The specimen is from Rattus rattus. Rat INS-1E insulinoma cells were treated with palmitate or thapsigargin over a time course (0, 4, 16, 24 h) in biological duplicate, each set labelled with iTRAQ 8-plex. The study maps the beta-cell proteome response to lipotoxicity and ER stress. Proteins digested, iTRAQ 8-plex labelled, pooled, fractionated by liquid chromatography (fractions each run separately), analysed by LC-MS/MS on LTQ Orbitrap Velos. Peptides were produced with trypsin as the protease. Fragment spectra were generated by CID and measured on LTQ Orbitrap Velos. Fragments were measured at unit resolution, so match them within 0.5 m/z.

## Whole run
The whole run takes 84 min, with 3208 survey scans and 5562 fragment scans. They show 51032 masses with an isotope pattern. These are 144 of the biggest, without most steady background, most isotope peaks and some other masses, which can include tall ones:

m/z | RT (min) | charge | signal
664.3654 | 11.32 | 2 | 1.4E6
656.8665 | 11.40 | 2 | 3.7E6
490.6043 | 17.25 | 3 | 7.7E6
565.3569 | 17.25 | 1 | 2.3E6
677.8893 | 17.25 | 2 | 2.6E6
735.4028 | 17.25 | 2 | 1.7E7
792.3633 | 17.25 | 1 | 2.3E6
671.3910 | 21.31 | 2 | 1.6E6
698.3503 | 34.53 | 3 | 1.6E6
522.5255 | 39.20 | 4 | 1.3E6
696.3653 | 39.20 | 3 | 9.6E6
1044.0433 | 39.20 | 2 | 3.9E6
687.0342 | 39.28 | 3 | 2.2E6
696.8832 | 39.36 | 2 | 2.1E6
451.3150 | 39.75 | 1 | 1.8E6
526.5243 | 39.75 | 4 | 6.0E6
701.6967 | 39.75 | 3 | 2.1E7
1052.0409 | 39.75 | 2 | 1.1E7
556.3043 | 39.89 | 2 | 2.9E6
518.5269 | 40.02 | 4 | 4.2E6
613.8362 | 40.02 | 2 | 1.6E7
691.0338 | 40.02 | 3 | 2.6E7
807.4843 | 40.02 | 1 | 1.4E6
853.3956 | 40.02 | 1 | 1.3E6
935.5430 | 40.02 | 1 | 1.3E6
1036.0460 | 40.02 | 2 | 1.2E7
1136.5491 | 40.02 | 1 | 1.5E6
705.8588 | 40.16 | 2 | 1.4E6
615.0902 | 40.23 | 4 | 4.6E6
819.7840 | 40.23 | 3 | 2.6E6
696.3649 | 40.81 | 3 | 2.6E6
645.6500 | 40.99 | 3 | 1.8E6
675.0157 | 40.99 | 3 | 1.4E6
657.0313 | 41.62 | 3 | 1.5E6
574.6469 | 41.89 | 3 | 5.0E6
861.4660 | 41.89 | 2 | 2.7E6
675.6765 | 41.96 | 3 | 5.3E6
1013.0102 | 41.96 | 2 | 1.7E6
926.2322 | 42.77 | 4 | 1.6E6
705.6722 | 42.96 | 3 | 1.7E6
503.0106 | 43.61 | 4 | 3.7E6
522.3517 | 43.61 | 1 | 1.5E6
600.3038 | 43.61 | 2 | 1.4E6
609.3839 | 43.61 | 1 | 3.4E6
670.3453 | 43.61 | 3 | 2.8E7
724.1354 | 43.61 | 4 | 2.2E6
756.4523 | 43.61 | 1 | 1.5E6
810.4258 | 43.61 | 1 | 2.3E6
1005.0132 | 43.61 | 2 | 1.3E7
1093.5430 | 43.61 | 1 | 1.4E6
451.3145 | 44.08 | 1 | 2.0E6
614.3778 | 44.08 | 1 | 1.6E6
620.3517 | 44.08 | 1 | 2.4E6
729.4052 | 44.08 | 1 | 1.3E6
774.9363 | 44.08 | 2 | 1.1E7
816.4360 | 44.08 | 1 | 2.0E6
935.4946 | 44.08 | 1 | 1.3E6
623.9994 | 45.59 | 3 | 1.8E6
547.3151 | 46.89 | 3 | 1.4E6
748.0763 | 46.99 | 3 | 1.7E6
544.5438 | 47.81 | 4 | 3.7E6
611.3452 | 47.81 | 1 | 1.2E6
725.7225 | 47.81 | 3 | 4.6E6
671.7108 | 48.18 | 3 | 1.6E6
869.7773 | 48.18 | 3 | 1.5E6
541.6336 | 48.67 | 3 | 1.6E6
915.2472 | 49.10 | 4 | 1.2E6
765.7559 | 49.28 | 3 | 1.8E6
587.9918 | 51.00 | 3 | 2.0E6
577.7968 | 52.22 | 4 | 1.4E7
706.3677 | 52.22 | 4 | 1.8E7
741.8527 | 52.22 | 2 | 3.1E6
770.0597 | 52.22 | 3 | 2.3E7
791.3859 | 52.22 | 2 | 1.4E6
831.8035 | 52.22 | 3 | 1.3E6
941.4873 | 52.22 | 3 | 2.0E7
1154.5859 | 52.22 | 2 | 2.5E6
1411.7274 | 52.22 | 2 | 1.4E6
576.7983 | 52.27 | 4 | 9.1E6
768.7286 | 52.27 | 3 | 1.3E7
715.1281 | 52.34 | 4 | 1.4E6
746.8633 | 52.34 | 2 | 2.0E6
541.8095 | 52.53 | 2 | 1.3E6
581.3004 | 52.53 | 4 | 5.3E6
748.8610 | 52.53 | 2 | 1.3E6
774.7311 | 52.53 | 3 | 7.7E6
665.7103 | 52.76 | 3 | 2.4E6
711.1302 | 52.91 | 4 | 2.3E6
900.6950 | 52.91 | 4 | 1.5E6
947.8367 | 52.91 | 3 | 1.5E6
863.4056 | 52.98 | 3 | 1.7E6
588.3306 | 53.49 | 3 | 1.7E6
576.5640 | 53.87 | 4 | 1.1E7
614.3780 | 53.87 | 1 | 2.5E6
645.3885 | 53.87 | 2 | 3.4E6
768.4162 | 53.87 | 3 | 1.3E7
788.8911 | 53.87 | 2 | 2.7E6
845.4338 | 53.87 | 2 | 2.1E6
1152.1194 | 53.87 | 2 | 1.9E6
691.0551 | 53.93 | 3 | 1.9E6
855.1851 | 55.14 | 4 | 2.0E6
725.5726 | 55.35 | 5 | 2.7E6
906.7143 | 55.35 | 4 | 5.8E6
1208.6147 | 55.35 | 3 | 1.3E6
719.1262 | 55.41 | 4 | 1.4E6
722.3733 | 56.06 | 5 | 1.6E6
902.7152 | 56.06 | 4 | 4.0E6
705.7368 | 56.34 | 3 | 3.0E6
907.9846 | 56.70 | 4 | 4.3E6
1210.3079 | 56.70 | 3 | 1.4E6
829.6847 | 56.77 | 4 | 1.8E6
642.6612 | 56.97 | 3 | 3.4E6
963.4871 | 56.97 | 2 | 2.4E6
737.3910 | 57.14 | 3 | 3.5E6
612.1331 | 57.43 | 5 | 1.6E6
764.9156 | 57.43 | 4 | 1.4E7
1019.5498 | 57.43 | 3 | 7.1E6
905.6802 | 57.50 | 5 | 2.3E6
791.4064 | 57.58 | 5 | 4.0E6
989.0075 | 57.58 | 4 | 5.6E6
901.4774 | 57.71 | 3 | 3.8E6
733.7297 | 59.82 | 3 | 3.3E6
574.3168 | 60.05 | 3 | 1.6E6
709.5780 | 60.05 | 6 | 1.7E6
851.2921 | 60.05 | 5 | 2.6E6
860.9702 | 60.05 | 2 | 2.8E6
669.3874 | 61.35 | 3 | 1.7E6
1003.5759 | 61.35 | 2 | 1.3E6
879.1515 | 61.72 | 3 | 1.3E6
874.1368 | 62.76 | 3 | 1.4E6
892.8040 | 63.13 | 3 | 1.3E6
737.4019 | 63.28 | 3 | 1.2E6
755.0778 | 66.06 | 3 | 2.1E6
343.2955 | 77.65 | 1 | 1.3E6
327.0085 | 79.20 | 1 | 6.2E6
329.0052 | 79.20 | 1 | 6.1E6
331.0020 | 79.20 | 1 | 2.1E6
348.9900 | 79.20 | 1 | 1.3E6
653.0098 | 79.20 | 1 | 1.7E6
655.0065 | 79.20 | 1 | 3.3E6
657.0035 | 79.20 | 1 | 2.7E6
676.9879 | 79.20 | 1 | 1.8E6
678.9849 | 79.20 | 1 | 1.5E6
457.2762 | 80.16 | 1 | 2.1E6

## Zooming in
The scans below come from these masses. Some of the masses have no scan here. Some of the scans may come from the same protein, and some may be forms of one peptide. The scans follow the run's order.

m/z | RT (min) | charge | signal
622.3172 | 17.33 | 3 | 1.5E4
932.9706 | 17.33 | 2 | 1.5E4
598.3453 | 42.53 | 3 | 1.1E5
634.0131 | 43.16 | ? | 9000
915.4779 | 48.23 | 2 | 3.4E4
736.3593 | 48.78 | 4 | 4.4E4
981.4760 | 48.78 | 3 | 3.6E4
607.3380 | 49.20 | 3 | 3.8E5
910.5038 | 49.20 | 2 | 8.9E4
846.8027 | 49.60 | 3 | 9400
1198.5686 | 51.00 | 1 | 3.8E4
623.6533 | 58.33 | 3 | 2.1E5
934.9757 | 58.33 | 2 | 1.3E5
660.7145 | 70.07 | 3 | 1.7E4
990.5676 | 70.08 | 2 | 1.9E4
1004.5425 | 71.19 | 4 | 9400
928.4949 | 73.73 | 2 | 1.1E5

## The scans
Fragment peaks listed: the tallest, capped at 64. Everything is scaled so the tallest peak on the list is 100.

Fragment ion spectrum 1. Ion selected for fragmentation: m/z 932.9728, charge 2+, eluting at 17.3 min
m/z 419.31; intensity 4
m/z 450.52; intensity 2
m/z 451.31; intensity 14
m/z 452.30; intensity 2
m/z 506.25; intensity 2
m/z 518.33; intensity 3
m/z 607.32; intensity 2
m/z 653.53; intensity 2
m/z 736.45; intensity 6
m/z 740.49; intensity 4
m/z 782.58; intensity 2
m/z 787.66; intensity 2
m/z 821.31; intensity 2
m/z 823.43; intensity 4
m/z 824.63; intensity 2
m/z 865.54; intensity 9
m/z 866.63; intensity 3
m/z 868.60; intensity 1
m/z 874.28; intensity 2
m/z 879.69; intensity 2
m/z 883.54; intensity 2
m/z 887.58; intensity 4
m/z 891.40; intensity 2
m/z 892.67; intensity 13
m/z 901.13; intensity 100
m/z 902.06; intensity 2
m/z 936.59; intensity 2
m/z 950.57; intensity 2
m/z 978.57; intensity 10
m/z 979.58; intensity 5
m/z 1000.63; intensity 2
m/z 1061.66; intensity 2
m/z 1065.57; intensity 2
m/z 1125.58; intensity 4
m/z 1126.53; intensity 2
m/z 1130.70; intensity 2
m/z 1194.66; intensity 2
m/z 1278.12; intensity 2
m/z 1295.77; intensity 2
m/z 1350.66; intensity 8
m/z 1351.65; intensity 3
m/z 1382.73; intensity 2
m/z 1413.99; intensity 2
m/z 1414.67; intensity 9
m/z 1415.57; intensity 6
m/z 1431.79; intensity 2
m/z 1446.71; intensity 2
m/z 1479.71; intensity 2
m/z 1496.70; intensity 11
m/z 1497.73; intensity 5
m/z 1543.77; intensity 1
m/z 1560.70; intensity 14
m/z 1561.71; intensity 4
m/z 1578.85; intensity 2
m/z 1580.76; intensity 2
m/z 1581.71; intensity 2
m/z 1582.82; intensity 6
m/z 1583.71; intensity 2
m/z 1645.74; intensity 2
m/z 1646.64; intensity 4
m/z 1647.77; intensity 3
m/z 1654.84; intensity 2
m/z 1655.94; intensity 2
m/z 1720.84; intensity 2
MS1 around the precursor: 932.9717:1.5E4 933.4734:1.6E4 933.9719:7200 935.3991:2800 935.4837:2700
Ranked matches:
#1 [iTRAQ8plex]-NSTEEIM[Oxidation]SSDK[iTRAQ8plex] [99%]
Marked peaks:
mz,ion
451.31,y1
978.57,b6
1414.67,b10
865.54,b5
736.45,b4
1415.57,b10 13C
979.58,b6 13C
887.58,y5
740.49,y4
419.31,b1
1125.58,b7
866.63,b5 13C
1000.63,y6
1126.53,b7 13C
506.25,b2
653.53,y3
1194.66,b8-18
452.30,y1 13C

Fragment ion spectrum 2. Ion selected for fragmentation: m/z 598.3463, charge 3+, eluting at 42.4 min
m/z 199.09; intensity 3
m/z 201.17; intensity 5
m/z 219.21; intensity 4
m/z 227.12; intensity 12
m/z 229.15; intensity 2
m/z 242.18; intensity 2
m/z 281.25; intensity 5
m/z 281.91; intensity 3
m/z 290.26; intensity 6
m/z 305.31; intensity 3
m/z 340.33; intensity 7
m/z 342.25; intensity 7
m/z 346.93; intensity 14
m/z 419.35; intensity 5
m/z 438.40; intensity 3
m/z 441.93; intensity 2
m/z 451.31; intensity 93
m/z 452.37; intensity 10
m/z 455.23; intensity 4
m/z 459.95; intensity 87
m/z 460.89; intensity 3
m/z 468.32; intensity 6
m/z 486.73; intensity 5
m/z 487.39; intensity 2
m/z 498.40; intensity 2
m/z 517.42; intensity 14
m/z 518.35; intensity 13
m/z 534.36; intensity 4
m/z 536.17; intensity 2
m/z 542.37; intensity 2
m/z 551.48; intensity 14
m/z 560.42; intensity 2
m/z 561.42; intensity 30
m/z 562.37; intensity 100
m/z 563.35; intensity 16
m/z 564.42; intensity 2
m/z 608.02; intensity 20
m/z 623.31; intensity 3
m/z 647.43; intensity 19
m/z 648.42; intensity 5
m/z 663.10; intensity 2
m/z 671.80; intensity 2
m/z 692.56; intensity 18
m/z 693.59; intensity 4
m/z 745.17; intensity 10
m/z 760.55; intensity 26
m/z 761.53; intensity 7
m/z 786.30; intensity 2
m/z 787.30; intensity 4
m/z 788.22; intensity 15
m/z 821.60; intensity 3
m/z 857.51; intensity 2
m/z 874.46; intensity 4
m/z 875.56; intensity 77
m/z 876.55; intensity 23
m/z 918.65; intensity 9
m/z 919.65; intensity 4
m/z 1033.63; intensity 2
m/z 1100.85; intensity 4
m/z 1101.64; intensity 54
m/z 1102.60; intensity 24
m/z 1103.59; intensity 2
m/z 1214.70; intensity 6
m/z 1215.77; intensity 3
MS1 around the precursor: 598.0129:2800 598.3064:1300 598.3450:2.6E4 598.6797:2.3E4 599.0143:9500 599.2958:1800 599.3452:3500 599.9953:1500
Ranked matches:
#1 [iTRAQ8plex]-NVELDPEIQK[iTRAQ8plex] [50%]
#2 [iTRAQ8plex]-NVEIDPEIQK[iTRAQ8plex] [50%]
The sequence fits with Ile and with Leu.
Marked peaks (top candidate):
mz,ion
562.37,y2-17
451.31,y1
459.95,y5(2+)
875.56,b5
1101.64,b7
561.42,y2-18
760.55,b4
1102.60,b7 13C
876.55,b5 13C
608.02,b8(2+)
647.43,b3
692.56,y3
563.35,y2-17 13C
517.42,y6(2+)
551.48,b7(2+)
346.93,y3(2+)
452.37,y1 13C
918.65,y5
761.53,b4 13C
1214.70,b8
290.26,y2(2+)
648.42,b3 13C
419.35,b1
693.59,y3 13C
919.65,y5 13C
1215.77,b8 13C
821.60,y4
438.40,b5(2+)
857.51,b5-18
1033.63,y6
542.37,b7-18(2+)

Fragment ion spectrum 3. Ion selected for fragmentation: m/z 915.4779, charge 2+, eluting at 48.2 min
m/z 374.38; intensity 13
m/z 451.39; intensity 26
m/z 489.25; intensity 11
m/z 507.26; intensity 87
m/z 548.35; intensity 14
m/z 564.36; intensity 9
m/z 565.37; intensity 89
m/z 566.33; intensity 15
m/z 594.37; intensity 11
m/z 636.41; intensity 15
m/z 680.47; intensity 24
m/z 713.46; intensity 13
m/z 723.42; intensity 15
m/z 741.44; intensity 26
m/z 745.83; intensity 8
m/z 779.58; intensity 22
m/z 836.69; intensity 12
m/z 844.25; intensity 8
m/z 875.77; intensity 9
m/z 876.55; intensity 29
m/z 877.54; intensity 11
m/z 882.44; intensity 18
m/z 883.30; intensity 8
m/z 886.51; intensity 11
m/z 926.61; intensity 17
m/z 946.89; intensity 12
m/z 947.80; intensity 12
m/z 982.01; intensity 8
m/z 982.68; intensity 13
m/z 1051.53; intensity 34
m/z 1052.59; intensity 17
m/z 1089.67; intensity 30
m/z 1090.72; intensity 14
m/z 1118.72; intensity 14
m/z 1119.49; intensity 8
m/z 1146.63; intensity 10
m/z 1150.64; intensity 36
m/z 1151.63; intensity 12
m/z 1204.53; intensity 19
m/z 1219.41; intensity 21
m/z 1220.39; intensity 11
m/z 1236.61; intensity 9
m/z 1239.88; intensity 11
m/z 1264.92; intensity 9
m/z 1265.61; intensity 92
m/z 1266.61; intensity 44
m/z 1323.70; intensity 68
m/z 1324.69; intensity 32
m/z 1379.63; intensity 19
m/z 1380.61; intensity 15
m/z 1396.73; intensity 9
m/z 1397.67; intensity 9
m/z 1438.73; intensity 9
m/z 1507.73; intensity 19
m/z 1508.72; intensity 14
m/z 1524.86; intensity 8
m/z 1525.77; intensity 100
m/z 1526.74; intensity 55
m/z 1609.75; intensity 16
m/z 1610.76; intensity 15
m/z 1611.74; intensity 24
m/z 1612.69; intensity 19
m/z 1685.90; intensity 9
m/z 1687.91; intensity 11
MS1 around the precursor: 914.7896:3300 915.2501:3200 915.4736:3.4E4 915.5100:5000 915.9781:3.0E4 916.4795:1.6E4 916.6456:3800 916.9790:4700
Ranked matches:
#1 [iTRAQ8plex]-SDSFYFVDNK[iTRAQ8plex] [99%]
Marked peaks:
mz,ion
1265.61,b8
565.37,y2
507.26,b2
1323.70,y8
1266.61,b8 13C
1150.64,b7
1051.53,b6
1324.69,y8 13C
1089.67,y6
876.55,a5
451.39,y1
741.44,b4
680.47,y3
779.58,y4
1379.63,b9
926.61,y5
1052.59,b6 13C
1380.61,b9 13C
723.42,b4-18
548.35,y2-17
1090.72,y6 13C
713.46,a4
1151.63,b7 13C
489.25,b2-18
594.37,b3
886.51,b5-18
1438.73,y9
1236.61,y7

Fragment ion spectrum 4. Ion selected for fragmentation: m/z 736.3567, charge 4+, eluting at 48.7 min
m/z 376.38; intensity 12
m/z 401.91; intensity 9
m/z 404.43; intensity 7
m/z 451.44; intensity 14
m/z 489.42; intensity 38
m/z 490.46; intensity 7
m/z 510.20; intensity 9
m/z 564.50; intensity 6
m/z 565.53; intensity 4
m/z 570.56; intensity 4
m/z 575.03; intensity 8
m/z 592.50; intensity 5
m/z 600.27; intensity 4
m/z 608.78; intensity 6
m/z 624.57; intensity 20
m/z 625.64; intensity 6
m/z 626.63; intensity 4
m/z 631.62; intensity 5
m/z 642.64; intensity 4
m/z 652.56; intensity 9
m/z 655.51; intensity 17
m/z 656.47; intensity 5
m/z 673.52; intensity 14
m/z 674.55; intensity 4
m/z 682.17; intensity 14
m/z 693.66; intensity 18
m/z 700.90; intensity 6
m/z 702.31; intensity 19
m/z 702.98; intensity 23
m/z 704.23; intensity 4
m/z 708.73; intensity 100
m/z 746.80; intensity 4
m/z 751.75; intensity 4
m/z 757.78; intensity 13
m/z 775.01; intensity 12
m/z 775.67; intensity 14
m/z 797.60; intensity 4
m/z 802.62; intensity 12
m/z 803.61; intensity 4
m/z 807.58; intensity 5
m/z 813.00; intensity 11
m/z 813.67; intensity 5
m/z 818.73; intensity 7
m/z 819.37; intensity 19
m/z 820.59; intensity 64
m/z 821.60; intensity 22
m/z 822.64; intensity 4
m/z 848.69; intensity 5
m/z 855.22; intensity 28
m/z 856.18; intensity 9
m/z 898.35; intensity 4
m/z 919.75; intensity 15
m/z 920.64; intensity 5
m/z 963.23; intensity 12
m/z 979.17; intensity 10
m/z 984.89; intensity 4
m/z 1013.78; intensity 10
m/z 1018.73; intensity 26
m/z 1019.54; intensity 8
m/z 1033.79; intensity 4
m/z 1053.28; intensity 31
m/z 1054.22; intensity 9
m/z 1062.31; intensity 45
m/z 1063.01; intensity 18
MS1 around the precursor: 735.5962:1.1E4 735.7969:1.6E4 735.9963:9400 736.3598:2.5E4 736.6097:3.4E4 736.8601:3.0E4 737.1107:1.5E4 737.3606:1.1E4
Ranked matches:
#1 [iTRAQ8plex]-ALPSFPTSEC[Carbamidomethyl]VSDVEPDTREM[Oxidation]VR [99%]
Marked peaks:
mz,ion
708.73,y18(3+)
820.59,b5
1062.31,y18(2+)
489.42,b2
1053.28,y18-18(2+)
855.22,y14(2+)
1018.73,b7
821.60,b5 13C
624.57,y10(2+)
655.51,b4-18
919.75,y15(2+)
682.17,y11(2+)
673.52,b4
775.01,y13(2+)
376.38,b1
802.62,b5-18
963.23,y16(2+)
1013.78,y17(2+)
1019.54,y8
490.46,b2 13C
656.47,b4-18 13C
807.58,y6
848.69,b13(2+)
674.55,b4 13C
803.61,b5-18 13C

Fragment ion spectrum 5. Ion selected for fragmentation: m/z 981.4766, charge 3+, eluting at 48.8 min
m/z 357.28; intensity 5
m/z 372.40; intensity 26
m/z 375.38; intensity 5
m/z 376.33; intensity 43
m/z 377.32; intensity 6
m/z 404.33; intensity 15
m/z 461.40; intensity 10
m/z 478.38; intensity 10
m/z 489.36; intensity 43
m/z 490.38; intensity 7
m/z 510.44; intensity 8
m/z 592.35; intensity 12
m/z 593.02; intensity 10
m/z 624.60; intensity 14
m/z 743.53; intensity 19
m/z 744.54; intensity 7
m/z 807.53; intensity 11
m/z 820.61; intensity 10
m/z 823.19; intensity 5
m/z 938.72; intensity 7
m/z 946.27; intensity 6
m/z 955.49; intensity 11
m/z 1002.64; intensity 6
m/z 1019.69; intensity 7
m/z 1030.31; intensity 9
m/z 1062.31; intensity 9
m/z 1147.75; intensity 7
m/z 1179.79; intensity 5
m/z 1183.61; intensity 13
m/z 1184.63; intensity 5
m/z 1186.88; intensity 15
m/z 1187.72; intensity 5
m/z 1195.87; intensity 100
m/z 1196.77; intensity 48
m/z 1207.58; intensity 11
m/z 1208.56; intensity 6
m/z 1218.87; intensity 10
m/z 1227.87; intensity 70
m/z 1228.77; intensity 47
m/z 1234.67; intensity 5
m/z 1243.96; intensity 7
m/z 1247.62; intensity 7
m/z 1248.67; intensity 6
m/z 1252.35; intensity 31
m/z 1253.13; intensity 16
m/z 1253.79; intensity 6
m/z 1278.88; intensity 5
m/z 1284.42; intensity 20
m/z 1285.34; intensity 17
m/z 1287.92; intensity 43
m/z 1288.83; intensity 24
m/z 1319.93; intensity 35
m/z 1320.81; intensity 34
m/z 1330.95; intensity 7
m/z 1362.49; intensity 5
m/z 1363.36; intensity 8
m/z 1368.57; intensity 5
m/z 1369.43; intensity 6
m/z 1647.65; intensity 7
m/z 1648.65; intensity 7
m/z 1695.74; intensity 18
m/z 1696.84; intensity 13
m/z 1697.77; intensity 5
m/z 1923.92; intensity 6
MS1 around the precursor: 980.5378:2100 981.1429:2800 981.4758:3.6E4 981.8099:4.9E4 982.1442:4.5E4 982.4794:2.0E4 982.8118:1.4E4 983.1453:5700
The same neutral mass as scan 4, at another charge and at about the same time. Shared peaks include scan 4's b1, b2, b5, y6, y8, y10(2+) and y18(2+).
Ranked matches:
#1 [iTRAQ8plex]-ALPSFPTSEC[Carbamidomethyl]VSDVEPDTREM[Oxidation]VR [90%]
Marked peaks:
mz,ion
1227.87,y21(2+)
376.33,b1
489.36,b2
1284.42,y22(2+)
1695.74,b13
404.33,y6(2+) or y3-17
624.60,y10(2+)
1696.84,b13 13C
807.53,y6
461.40,a2
1218.87,y21-18(2+)
820.61,b5
1062.31,y18(2+)
510.44,y8(2+)
1247.62,y10
490.38,b2 13C
1019.69,y8
377.32,b1 13C
1248.67,y10 13C
1923.92,b15
1362.49,y11
1234.67,b9

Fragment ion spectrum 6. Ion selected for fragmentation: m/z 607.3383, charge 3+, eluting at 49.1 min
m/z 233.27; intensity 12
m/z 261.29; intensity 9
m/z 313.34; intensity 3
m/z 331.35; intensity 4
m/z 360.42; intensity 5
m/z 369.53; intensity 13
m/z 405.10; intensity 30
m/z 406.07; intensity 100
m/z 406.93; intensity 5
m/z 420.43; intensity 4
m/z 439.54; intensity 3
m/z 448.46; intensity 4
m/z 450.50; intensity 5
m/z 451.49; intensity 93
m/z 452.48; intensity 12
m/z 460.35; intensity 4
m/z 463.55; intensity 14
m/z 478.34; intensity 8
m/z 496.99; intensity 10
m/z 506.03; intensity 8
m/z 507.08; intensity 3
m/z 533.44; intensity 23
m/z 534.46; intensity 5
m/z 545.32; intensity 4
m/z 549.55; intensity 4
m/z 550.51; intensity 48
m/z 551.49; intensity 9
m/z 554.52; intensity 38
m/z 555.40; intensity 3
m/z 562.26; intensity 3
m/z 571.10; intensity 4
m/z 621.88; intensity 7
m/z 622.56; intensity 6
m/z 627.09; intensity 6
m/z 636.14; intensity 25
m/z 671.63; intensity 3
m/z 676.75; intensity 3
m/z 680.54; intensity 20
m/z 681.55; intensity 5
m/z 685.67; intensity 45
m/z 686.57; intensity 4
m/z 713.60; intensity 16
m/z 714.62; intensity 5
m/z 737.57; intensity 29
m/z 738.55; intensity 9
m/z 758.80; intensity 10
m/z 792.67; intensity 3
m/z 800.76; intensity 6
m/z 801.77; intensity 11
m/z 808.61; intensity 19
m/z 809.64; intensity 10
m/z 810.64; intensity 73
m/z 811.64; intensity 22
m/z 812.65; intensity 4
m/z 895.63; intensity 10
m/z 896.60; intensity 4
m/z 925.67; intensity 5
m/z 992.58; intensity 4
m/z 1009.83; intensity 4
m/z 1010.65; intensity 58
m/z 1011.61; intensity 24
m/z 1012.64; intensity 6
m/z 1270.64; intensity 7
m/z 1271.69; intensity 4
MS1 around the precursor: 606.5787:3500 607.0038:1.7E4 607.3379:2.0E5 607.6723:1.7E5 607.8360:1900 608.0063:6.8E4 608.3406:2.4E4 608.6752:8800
Ranked matches:
#1 [iTRAQ8plex]-DIFGASDPYVK[iTRAQ8plex] [99%]
Marked peaks:
mz,ion
406.07,y4(2+)
451.49,y1
810.64,y4
1010.65,b7
550.51,y2
685.67,b10(2+)
554.52,b8(2+)
405.10,b5(2+)
737.57,b4
636.14,b9(2+)
1011.61,b7 13C
533.44,b2
811.64,y4 13C
680.54,b3
808.61,b5
713.60,y3
463.55,y5(2+)
369.53,b4(2+)
452.48,y1 13C
895.63,b6
809.64,b5 13C
496.99,b7-18(2+)
738.55,b4 13C
551.49,y2 13C
506.03,b7(2+)
1270.64,b9
627.09,b9-18(2+)
925.67,y5
681.55,b3 13C
534.46,b2 13C
714.62,y3 13C
448.46,b6(2+)
420.43,b1
571.10,y8(2+)
1271.69,b9 13C
896.60,b6 13C
792.67,y4-18
439.54,b6-18(2+)

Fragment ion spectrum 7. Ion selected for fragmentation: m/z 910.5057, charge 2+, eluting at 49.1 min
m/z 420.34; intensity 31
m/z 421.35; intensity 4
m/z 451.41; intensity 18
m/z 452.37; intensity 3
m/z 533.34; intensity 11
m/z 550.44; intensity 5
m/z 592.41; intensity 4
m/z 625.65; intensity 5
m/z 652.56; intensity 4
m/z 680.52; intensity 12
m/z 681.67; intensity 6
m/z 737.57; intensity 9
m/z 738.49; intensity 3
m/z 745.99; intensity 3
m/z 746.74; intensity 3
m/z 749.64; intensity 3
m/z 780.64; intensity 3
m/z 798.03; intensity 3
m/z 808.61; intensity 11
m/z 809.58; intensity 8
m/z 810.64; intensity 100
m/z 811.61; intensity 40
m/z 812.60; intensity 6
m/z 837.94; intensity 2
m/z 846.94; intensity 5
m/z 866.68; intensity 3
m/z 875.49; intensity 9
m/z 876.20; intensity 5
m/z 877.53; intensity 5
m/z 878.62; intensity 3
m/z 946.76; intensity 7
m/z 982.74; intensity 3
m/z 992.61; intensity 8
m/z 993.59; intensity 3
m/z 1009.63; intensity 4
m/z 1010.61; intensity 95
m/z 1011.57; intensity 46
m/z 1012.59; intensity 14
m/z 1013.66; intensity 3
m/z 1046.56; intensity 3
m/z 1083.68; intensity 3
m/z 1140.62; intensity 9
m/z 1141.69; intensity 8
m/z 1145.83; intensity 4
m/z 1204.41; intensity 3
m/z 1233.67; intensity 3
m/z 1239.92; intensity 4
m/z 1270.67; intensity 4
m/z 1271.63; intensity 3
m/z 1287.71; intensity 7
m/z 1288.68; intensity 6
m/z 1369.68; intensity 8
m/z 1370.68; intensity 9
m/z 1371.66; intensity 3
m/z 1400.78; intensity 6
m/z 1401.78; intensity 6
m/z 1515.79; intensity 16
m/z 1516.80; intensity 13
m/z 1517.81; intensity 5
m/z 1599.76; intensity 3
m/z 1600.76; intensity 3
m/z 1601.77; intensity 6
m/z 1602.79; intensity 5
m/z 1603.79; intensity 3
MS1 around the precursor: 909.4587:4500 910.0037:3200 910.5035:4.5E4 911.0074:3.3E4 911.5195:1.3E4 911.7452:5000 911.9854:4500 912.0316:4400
The same neutral mass as scan 6, at another charge and at about the same time. Recurring here: that scan's b2, b3, b4, b5, b7, y1, y2 and y4.
Ranked matches:
#1 [iTRAQ8plex]-DIFGASDPYVK[iTRAQ8plex] [99%]
Marked peaks:
mz,ion
810.64,y4
1010.61,b7
1011.57,b7 13C
811.61,y4 13C
420.34,b1
451.41,y1
680.52,b3
533.34,b2
808.61,b5
737.57,b4
1140.62,y8
1141.69,y8 13C
992.61,b7-18
1369.68,b10
1287.71,y9
1401.78,y10 13C
1400.78,y10
1288.68,y9 13C
681.67,b3 13C
877.53,b6-18
550.44,y2
421.35,b1 13C
652.56,a3
1083.68,y7
780.64,a5
993.59,b7-18 13C
452.37,y1 13C
878.62,b6-18 13C
738.49,b4 13C

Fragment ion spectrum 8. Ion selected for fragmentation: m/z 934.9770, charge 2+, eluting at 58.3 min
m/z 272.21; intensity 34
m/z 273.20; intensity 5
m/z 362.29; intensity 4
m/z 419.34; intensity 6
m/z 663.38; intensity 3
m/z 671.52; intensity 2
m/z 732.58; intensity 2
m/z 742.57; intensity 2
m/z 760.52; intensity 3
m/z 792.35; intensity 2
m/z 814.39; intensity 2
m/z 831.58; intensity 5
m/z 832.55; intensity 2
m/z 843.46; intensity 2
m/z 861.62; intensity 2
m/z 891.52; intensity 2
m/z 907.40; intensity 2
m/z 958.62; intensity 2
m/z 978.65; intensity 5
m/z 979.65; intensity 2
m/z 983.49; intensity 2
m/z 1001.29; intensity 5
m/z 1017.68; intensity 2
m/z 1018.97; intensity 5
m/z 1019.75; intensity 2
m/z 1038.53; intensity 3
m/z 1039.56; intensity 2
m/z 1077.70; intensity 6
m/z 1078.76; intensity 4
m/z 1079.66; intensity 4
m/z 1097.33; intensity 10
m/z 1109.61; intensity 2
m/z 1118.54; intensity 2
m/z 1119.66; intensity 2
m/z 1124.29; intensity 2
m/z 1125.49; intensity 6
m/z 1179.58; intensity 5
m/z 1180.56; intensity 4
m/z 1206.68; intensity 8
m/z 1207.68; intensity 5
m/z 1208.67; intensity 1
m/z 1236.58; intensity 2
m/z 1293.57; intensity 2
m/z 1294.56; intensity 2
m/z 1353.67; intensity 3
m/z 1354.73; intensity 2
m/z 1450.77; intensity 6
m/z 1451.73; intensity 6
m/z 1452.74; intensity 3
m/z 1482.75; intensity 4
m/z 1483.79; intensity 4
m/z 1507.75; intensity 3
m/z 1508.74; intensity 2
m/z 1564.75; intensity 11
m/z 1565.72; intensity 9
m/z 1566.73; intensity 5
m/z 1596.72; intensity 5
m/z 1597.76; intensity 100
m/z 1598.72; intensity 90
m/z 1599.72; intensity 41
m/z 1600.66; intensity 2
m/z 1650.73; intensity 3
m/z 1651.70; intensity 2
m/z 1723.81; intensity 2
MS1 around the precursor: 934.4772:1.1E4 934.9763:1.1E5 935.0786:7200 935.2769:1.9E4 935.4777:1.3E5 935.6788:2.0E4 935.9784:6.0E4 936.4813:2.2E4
Ranked matches:
#1 [iTRAQ8plex]-GGPPFAFVEFEDPR [99%]
Marked peaks:
mz,ion
1597.76,b12
1598.72,b12 13C
272.21,y2
1206.68,b9
1077.70,b8
419.34,b2
1451.73,y12 13C
1450.77,y12
831.58,b6
978.65,b7
1207.68,b9 13C
362.29,b1
1482.75,b11
1483.79,b11 13C
1078.76,b8 13C
663.38,y5
760.52,b5
1507.75,y13
1353.67,y11
1038.53,y8
1354.73,y11 13C
1508.74,y13 13C
832.55,b6 13C
979.65,b7 13C
792.35,y6
1039.56,y8 13C

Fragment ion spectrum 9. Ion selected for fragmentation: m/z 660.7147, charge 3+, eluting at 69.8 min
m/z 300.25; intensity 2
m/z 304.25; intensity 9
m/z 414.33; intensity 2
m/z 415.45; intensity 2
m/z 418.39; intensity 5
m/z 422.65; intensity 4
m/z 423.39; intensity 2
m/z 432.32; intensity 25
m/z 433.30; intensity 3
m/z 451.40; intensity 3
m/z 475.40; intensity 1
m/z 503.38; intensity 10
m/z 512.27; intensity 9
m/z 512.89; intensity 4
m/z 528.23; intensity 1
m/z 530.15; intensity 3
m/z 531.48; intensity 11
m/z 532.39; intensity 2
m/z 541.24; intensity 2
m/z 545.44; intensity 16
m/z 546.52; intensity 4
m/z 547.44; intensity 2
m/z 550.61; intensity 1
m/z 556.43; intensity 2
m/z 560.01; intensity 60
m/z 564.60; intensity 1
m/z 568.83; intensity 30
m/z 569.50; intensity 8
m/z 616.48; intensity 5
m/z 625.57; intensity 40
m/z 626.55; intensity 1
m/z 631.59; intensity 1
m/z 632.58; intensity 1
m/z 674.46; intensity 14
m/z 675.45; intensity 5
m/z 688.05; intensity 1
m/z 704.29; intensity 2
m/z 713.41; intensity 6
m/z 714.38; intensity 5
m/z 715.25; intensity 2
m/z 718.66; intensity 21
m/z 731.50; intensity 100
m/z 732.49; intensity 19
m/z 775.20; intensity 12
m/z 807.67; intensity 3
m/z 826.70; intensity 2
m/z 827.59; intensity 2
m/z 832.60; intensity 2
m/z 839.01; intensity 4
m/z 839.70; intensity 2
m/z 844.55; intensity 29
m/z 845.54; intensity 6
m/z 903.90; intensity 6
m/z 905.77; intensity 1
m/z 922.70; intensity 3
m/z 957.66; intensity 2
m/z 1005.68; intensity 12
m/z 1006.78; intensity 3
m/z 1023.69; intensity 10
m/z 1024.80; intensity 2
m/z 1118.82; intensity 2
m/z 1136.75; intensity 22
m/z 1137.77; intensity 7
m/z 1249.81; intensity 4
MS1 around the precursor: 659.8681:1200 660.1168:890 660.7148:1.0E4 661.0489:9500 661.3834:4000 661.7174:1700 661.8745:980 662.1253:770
Ranked matches:
#1 [iTRAQ8plex]-LLLYDTLLGELQER [99%]
Marked peaks:
mz,ion
731.50,y6
560.01,b7-18(2+)
625.57,b8(2+)
568.83,b7(2+)
844.55,y7
432.32,y3
1136.75,b7
718.66,b10(2+)
732.49,y6 13C
545.44,y4
674.46,y5
775.20,b11(2+)
1005.68,b6-18
531.48,b2
1023.69,b6
503.38,a2
304.25,y2
1137.77,b7 13C
713.41,y6-18
845.54,y7 13C
675.45,y5 13C
418.39,b1
546.52,y4 13C
839.01,b12(2+)
1249.81,b8
807.67,b4
1006.78,b6-18 13C
530.15,y9(2+)
433.30,y3 13C
922.70,b5
532.39,b2 13C
1024.80,b6 13C
957.66,y8

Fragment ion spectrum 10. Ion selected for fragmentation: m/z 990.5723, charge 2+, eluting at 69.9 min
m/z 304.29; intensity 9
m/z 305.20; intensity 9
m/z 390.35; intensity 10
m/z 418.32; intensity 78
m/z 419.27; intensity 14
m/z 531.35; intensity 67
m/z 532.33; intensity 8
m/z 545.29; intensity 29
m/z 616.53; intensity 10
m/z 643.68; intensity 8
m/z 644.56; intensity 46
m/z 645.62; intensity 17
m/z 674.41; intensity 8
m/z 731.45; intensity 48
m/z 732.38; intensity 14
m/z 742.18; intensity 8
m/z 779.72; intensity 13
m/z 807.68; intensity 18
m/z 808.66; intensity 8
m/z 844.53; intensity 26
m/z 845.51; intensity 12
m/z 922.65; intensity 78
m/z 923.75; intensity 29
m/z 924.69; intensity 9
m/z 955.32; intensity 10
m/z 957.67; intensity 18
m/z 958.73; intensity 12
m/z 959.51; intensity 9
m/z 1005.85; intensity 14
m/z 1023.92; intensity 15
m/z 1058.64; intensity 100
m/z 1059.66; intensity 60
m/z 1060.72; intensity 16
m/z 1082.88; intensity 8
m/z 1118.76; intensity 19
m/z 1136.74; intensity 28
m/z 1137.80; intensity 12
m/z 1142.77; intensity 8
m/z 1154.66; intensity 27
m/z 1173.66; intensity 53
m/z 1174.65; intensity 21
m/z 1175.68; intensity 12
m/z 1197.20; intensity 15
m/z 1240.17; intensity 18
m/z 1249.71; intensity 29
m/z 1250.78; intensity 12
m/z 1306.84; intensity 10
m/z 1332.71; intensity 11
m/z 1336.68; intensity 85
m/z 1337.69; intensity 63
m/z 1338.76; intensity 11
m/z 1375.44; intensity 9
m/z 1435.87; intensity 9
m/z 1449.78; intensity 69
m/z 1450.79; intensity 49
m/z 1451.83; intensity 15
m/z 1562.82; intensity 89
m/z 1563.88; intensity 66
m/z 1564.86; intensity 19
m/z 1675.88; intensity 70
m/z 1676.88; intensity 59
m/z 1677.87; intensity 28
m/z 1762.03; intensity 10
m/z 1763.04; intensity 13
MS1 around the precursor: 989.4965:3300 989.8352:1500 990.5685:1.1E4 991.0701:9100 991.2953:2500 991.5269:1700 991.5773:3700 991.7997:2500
The same neutral mass as scan 9, in a different charge state and at about the same time. Recurring here: scan 9's b7, b8, y2, y4, y5, y6, y7 and y8.
Ranked matches:
#1 [iTRAQ8plex]-LLLYDTLLGELQER [99%]
Marked peaks:
mz,ion
1058.64,y9
1562.82,y13
1336.68,y11
418.32,b1
922.65,b5
1449.78,y12
531.35,b2
1563.88,y13 13C
1337.69,y11 13C
1059.66,y9 13C
1173.66,y10
1450.79,y12 13C
731.45,y6
644.56,b3
545.29,y4
1249.71,b8
923.75,b5 13C
1136.74,b7
844.53,y7
1174.65,y10 13C
1118.76,b7-18
957.67,y8
807.68,b4
645.62,b3 13C
419.27,b1 13C
732.38,y6 13C
958.73,y8 13C
1250.78,b8 13C
1137.80,b7 13C
845.51,y7 13C
616.53,a3
1306.84,b9
390.35,a1
1435.87,b10
304.29,y2
808.66,b4 13C
674.41,y5
532.33,b2 13C

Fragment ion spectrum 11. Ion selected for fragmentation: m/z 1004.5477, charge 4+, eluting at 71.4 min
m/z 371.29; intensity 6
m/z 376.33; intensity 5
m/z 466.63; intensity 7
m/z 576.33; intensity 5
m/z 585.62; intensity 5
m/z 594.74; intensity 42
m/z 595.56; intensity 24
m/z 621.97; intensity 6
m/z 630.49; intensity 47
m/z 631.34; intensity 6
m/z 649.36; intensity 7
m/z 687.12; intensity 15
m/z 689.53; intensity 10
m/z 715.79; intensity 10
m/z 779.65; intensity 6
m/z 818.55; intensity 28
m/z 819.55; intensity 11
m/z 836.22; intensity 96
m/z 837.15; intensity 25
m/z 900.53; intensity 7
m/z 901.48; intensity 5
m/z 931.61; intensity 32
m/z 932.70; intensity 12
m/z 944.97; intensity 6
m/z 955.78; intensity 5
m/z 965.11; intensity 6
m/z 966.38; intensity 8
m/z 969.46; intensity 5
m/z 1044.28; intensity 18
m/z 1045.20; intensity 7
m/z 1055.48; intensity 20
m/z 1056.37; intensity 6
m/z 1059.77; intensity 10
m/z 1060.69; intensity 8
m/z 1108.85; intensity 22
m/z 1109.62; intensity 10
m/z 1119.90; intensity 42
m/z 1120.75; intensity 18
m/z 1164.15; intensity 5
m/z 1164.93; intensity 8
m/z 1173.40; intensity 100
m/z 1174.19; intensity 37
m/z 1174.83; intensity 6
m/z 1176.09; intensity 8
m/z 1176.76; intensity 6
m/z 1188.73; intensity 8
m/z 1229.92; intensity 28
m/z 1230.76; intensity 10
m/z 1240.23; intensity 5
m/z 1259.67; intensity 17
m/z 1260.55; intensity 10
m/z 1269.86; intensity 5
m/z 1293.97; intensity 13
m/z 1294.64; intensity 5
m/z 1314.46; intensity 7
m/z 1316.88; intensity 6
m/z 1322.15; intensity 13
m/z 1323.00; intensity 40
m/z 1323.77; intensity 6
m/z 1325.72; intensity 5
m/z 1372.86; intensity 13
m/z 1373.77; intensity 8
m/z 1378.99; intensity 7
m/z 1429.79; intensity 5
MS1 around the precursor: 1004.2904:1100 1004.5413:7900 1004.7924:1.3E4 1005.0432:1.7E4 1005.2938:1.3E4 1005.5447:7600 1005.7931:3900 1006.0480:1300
Ranked matches:
#1 [iTRAQ8plex]-AAELEIQEALGQLEEP[Oxidation]ALLISC[Carbamidomethyl]AGATDHLLSK[iTRAQ8plex] [20%]
#2 [iTRAQ8plex]-AAELEIQEALGQLEEPALLISC[Carbamidomethyl]AGATDH[Oxidation]LLSK[iTRAQ8plex] [10%]
Same sequence; the site is what is uncertain.
Marked peaks (top candidate):
mz,ion
1173.40,y19(2+)
836.22,b13(2+)
630.49,b9(2+)
594.74,y8(2+) or b8(2+)
931.61,b6
818.55,b5
1229.92,y20(2+)
1108.85,y18(2+)
1044.28,y17(2+)
1259.67,b9
687.12,b10(2+)
1372.86,b10
1322.15,y22(2+)
1293.97,y21(2+)
932.70,b6 13C
819.55,b5 13C
689.53,b4
1059.77,b7
1260.55,b9 13C
1373.77,b10 13C
1060.69,b7 13C
1378.99,y23(2+)
1316.88,y10
576.33,b3
1164.15,y19-18(2+)
376.33,b1
1429.79,b11

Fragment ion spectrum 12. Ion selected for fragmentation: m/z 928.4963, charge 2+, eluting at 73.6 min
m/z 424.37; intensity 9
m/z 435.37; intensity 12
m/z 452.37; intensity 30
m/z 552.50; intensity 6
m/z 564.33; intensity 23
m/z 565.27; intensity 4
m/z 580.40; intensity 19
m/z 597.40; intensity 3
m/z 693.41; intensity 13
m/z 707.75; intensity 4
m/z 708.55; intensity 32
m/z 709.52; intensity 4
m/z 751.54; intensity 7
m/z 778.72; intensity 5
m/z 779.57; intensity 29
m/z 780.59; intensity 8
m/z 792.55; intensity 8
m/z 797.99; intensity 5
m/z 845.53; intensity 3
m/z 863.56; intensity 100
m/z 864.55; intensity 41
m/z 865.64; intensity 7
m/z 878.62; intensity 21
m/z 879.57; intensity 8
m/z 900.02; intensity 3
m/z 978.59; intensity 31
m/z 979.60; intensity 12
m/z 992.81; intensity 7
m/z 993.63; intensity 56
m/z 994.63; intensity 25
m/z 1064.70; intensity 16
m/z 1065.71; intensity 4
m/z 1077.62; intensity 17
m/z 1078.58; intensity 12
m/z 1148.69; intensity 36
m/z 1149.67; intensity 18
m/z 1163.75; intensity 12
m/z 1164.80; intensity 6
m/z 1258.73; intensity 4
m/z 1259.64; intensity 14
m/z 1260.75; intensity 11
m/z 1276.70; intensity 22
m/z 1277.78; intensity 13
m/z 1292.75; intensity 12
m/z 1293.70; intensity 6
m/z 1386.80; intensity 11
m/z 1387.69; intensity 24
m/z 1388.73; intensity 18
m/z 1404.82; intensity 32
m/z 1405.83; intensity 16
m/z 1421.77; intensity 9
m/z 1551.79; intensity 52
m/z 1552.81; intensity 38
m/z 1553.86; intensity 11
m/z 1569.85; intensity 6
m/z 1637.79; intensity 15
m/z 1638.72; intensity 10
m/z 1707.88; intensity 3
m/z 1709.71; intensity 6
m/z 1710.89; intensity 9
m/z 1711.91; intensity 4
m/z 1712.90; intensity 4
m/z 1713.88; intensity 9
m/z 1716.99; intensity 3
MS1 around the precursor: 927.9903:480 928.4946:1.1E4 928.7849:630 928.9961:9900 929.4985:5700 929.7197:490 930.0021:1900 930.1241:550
Ranked matches:
#1 [iTRAQ8plex]-FQQAVDAVEEFLR [99%]
Marked peaks:
mz,ion
863.56,y7
993.63,b6
864.55,y7 13C
1148.69,y10
708.55,b3
1404.82,y12
978.59,y8
452.37,b1
779.57,b4
994.63,b6 13C
1387.69,y12-17
564.33,y4
1276.70,y11
878.62,b5
580.40,b2
1149.67,y10 13C
1388.73,y12-17 13C
1077.62,y9
1405.83,y12 13C
1064.70,b7
1259.64,y11-17
693.41,y5
1277.78,y11 13C
1078.58,y9 13C
1163.75,b8
1292.75,b9
435.37,y3
979.60,y8 13C
1260.75,y11-17 13C
1386.80,y12-18
1421.77,b10
424.37,a1
879.57,b5 13C
780.59,b4 13C
792.55,y6
751.54,a4
552.50,a2
1293.70,b9 13C
1164.80,b8 13C
709.52,b3 13C
565.27,y4 13C
1065.71,b7 13C
1258.73,y11-18
845.53,y7-18

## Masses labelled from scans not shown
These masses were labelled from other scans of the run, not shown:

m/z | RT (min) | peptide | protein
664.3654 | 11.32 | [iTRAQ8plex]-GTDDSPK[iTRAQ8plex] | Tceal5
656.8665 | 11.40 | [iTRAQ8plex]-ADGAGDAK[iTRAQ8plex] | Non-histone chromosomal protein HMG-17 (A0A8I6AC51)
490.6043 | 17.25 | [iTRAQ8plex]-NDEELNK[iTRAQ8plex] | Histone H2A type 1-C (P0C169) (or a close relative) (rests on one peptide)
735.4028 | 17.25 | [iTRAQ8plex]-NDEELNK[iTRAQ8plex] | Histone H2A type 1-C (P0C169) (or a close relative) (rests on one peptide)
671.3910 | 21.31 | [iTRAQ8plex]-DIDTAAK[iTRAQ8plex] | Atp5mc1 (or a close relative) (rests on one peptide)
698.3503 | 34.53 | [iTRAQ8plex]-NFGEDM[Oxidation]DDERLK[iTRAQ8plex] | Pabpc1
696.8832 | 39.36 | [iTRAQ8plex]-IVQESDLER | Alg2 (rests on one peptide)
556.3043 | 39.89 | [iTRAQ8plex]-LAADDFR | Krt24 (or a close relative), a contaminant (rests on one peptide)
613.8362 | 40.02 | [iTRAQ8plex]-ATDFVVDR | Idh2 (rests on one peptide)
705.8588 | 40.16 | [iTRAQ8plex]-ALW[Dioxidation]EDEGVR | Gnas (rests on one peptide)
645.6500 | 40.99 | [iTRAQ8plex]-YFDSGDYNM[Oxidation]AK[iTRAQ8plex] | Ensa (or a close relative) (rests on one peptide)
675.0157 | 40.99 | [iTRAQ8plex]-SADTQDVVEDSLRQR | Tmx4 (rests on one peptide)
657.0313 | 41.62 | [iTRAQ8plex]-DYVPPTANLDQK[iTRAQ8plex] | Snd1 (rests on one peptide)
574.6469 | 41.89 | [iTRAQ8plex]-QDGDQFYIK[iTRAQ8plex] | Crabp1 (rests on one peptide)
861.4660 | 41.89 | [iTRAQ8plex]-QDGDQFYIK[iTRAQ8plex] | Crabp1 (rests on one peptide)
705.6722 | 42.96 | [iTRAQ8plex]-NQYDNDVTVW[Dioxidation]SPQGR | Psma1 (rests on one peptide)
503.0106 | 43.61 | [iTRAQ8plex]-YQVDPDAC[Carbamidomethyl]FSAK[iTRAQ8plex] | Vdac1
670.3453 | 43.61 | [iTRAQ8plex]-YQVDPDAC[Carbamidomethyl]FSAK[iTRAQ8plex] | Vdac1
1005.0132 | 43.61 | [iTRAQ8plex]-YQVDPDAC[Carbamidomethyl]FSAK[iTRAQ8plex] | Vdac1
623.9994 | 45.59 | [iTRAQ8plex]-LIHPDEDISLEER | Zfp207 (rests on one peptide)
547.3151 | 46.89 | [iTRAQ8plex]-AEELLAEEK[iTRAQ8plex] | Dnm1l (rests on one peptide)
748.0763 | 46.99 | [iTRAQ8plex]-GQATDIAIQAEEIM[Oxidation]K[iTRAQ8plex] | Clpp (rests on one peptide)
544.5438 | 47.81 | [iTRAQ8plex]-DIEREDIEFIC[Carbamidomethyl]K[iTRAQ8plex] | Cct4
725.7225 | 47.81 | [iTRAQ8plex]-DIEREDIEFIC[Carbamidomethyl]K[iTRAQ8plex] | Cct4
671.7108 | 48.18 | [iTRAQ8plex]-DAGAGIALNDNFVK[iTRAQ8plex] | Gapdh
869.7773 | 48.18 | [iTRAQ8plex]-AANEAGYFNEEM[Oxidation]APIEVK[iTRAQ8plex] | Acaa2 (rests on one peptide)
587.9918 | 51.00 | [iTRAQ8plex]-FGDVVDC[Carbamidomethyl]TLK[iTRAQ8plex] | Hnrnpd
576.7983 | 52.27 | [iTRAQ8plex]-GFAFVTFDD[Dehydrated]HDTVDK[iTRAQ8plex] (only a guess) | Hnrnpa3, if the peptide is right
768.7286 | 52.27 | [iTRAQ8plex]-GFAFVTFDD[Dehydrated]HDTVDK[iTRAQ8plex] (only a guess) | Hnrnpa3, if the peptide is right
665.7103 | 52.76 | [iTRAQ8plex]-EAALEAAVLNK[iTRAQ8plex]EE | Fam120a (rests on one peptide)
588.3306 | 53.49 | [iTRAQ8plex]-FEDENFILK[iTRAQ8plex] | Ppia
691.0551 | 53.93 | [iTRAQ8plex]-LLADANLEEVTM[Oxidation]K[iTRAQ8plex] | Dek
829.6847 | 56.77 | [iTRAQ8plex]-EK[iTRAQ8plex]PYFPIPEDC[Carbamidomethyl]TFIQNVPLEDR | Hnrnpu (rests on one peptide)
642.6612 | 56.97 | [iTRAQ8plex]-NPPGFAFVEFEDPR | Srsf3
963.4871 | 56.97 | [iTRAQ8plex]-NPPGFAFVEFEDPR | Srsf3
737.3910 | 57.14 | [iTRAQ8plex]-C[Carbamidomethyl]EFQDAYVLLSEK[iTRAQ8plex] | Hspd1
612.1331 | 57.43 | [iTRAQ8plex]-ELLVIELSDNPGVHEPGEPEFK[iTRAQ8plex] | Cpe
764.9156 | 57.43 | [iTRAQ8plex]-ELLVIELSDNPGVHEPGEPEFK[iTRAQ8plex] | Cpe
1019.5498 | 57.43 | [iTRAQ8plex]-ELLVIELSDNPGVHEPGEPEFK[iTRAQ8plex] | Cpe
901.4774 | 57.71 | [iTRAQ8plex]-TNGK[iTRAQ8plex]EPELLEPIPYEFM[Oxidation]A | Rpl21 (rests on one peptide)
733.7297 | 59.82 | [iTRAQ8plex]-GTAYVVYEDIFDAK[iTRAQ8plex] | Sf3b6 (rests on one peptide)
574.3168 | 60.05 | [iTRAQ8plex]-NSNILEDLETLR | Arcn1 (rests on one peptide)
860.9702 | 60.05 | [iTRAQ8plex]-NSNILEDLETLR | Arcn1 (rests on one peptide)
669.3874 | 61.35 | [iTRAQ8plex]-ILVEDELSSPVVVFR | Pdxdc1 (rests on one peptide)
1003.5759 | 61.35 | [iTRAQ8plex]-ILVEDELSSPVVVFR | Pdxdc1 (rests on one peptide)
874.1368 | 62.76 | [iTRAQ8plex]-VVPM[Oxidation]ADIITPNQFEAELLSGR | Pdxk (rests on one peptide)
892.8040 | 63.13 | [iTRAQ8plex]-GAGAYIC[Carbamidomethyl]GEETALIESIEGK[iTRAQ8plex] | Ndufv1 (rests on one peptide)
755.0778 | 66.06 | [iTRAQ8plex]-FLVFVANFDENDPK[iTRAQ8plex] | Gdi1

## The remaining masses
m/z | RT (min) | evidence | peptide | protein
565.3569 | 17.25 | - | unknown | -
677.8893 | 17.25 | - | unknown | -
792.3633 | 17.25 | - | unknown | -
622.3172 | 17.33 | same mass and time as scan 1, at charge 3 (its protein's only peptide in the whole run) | [iTRAQ8plex]-NSTEEIM[Oxidation]SSDK[iTRAQ8plex] | Phf14 (rests on one peptide)
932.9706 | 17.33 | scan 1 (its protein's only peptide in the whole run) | [iTRAQ8plex]-NSTEEIM[Oxidation]SSDK[iTRAQ8plex] | Phf14 (rests on one peptide)
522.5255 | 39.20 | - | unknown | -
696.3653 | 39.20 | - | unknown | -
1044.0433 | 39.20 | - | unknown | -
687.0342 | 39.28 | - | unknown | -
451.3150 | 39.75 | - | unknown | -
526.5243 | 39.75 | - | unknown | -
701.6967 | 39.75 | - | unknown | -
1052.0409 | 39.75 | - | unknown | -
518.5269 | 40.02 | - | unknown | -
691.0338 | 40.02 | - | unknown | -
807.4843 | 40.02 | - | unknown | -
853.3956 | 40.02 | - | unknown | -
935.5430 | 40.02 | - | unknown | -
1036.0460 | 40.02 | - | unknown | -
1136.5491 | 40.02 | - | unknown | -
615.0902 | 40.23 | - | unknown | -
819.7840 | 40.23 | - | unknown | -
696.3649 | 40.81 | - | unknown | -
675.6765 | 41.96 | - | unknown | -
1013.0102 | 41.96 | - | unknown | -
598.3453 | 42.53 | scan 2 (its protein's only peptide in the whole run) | [iTRAQ8plex]-NVELDPEIQK[iTRAQ8plex] (I or L uncertain) | KRT1 of Homo sapiens (or a close relative), a contaminant (rests on one peptide)
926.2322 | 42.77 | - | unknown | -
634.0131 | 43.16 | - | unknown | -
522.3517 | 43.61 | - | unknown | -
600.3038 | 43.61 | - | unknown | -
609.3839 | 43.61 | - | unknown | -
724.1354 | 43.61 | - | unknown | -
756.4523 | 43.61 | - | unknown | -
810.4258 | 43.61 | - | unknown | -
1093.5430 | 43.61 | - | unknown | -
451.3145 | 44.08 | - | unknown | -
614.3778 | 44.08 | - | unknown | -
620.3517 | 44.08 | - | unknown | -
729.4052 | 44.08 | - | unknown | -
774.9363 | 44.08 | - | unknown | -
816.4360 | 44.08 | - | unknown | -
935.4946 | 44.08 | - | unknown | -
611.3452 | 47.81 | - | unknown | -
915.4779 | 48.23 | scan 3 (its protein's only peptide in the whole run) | [iTRAQ8plex]-SDSFYFVDNK[iTRAQ8plex] | Unc119b (rests on one peptide)
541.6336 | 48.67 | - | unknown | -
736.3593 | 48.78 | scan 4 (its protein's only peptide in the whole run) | [iTRAQ8plex]-ALPSFPTSEC[Carbamidomethyl]VSDVEPDTREM[Oxidation]VR | Ddx54 (rests on one peptide)
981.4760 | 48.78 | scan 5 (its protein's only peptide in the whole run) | [iTRAQ8plex]-ALPSFPTSEC[Carbamidomethyl]VSDVEPDTREM[Oxidation]VR | Ddx54 (rests on one peptide)
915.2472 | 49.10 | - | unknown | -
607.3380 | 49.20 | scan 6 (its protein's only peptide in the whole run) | [iTRAQ8plex]-DIFGASDPYVK[iTRAQ8plex] | Nedd4l (rests on one peptide)
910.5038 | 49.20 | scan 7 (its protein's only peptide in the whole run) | [iTRAQ8plex]-DIFGASDPYVK[iTRAQ8plex] | Nedd4l (rests on one peptide)
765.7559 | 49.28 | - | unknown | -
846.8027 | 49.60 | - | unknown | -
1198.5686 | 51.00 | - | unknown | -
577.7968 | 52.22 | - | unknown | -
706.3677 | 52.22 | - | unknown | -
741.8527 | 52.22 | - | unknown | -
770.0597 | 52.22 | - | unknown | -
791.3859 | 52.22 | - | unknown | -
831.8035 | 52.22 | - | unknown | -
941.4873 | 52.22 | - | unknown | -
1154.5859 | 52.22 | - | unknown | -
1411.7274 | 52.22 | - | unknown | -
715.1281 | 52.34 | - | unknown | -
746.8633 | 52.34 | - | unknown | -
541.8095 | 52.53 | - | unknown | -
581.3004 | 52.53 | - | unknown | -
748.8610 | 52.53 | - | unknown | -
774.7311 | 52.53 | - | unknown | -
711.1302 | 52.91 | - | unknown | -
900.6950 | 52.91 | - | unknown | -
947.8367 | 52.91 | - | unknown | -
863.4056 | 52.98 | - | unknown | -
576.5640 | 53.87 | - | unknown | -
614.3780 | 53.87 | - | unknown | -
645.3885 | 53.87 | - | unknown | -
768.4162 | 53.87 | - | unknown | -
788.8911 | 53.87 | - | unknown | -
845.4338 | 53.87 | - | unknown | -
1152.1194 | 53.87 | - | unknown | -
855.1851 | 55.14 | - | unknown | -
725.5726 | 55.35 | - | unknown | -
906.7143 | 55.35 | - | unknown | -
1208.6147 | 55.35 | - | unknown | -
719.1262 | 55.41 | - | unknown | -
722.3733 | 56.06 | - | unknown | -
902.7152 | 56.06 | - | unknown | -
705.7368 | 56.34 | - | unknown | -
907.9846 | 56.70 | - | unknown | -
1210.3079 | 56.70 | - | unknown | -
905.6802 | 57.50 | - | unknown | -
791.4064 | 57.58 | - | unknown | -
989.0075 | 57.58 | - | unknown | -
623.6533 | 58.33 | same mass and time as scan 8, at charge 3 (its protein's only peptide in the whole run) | [iTRAQ8plex]-GGPPFAFVEFEDPR | Srsf1 (rests on one peptide)
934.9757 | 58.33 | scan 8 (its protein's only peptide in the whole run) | [iTRAQ8plex]-GGPPFAFVEFEDPR | Srsf1 (rests on one peptide)
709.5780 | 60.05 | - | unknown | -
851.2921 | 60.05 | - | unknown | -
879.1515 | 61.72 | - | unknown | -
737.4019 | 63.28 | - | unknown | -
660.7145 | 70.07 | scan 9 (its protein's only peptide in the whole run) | [iTRAQ8plex]-LLLYDTLLGELQER | Brms1 (rests on one peptide)
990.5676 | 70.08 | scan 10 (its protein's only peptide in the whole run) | [iTRAQ8plex]-LLLYDTLLGELQER | Brms1 (rests on one peptide)
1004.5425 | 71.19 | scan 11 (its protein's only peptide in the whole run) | [iTRAQ8plex]-AAELEIQEALGQLEEP[Oxidation]ALLISC[Carbamidomethyl]AGATDHLLSK[iTRAQ8plex] (only a guess) | Hip1, if the peptide is right (rests on one peptide)
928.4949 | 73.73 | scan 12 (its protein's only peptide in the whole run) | [iTRAQ8plex]-FQQAVDAVEEFLR | Glyr1 (rests on one peptide)
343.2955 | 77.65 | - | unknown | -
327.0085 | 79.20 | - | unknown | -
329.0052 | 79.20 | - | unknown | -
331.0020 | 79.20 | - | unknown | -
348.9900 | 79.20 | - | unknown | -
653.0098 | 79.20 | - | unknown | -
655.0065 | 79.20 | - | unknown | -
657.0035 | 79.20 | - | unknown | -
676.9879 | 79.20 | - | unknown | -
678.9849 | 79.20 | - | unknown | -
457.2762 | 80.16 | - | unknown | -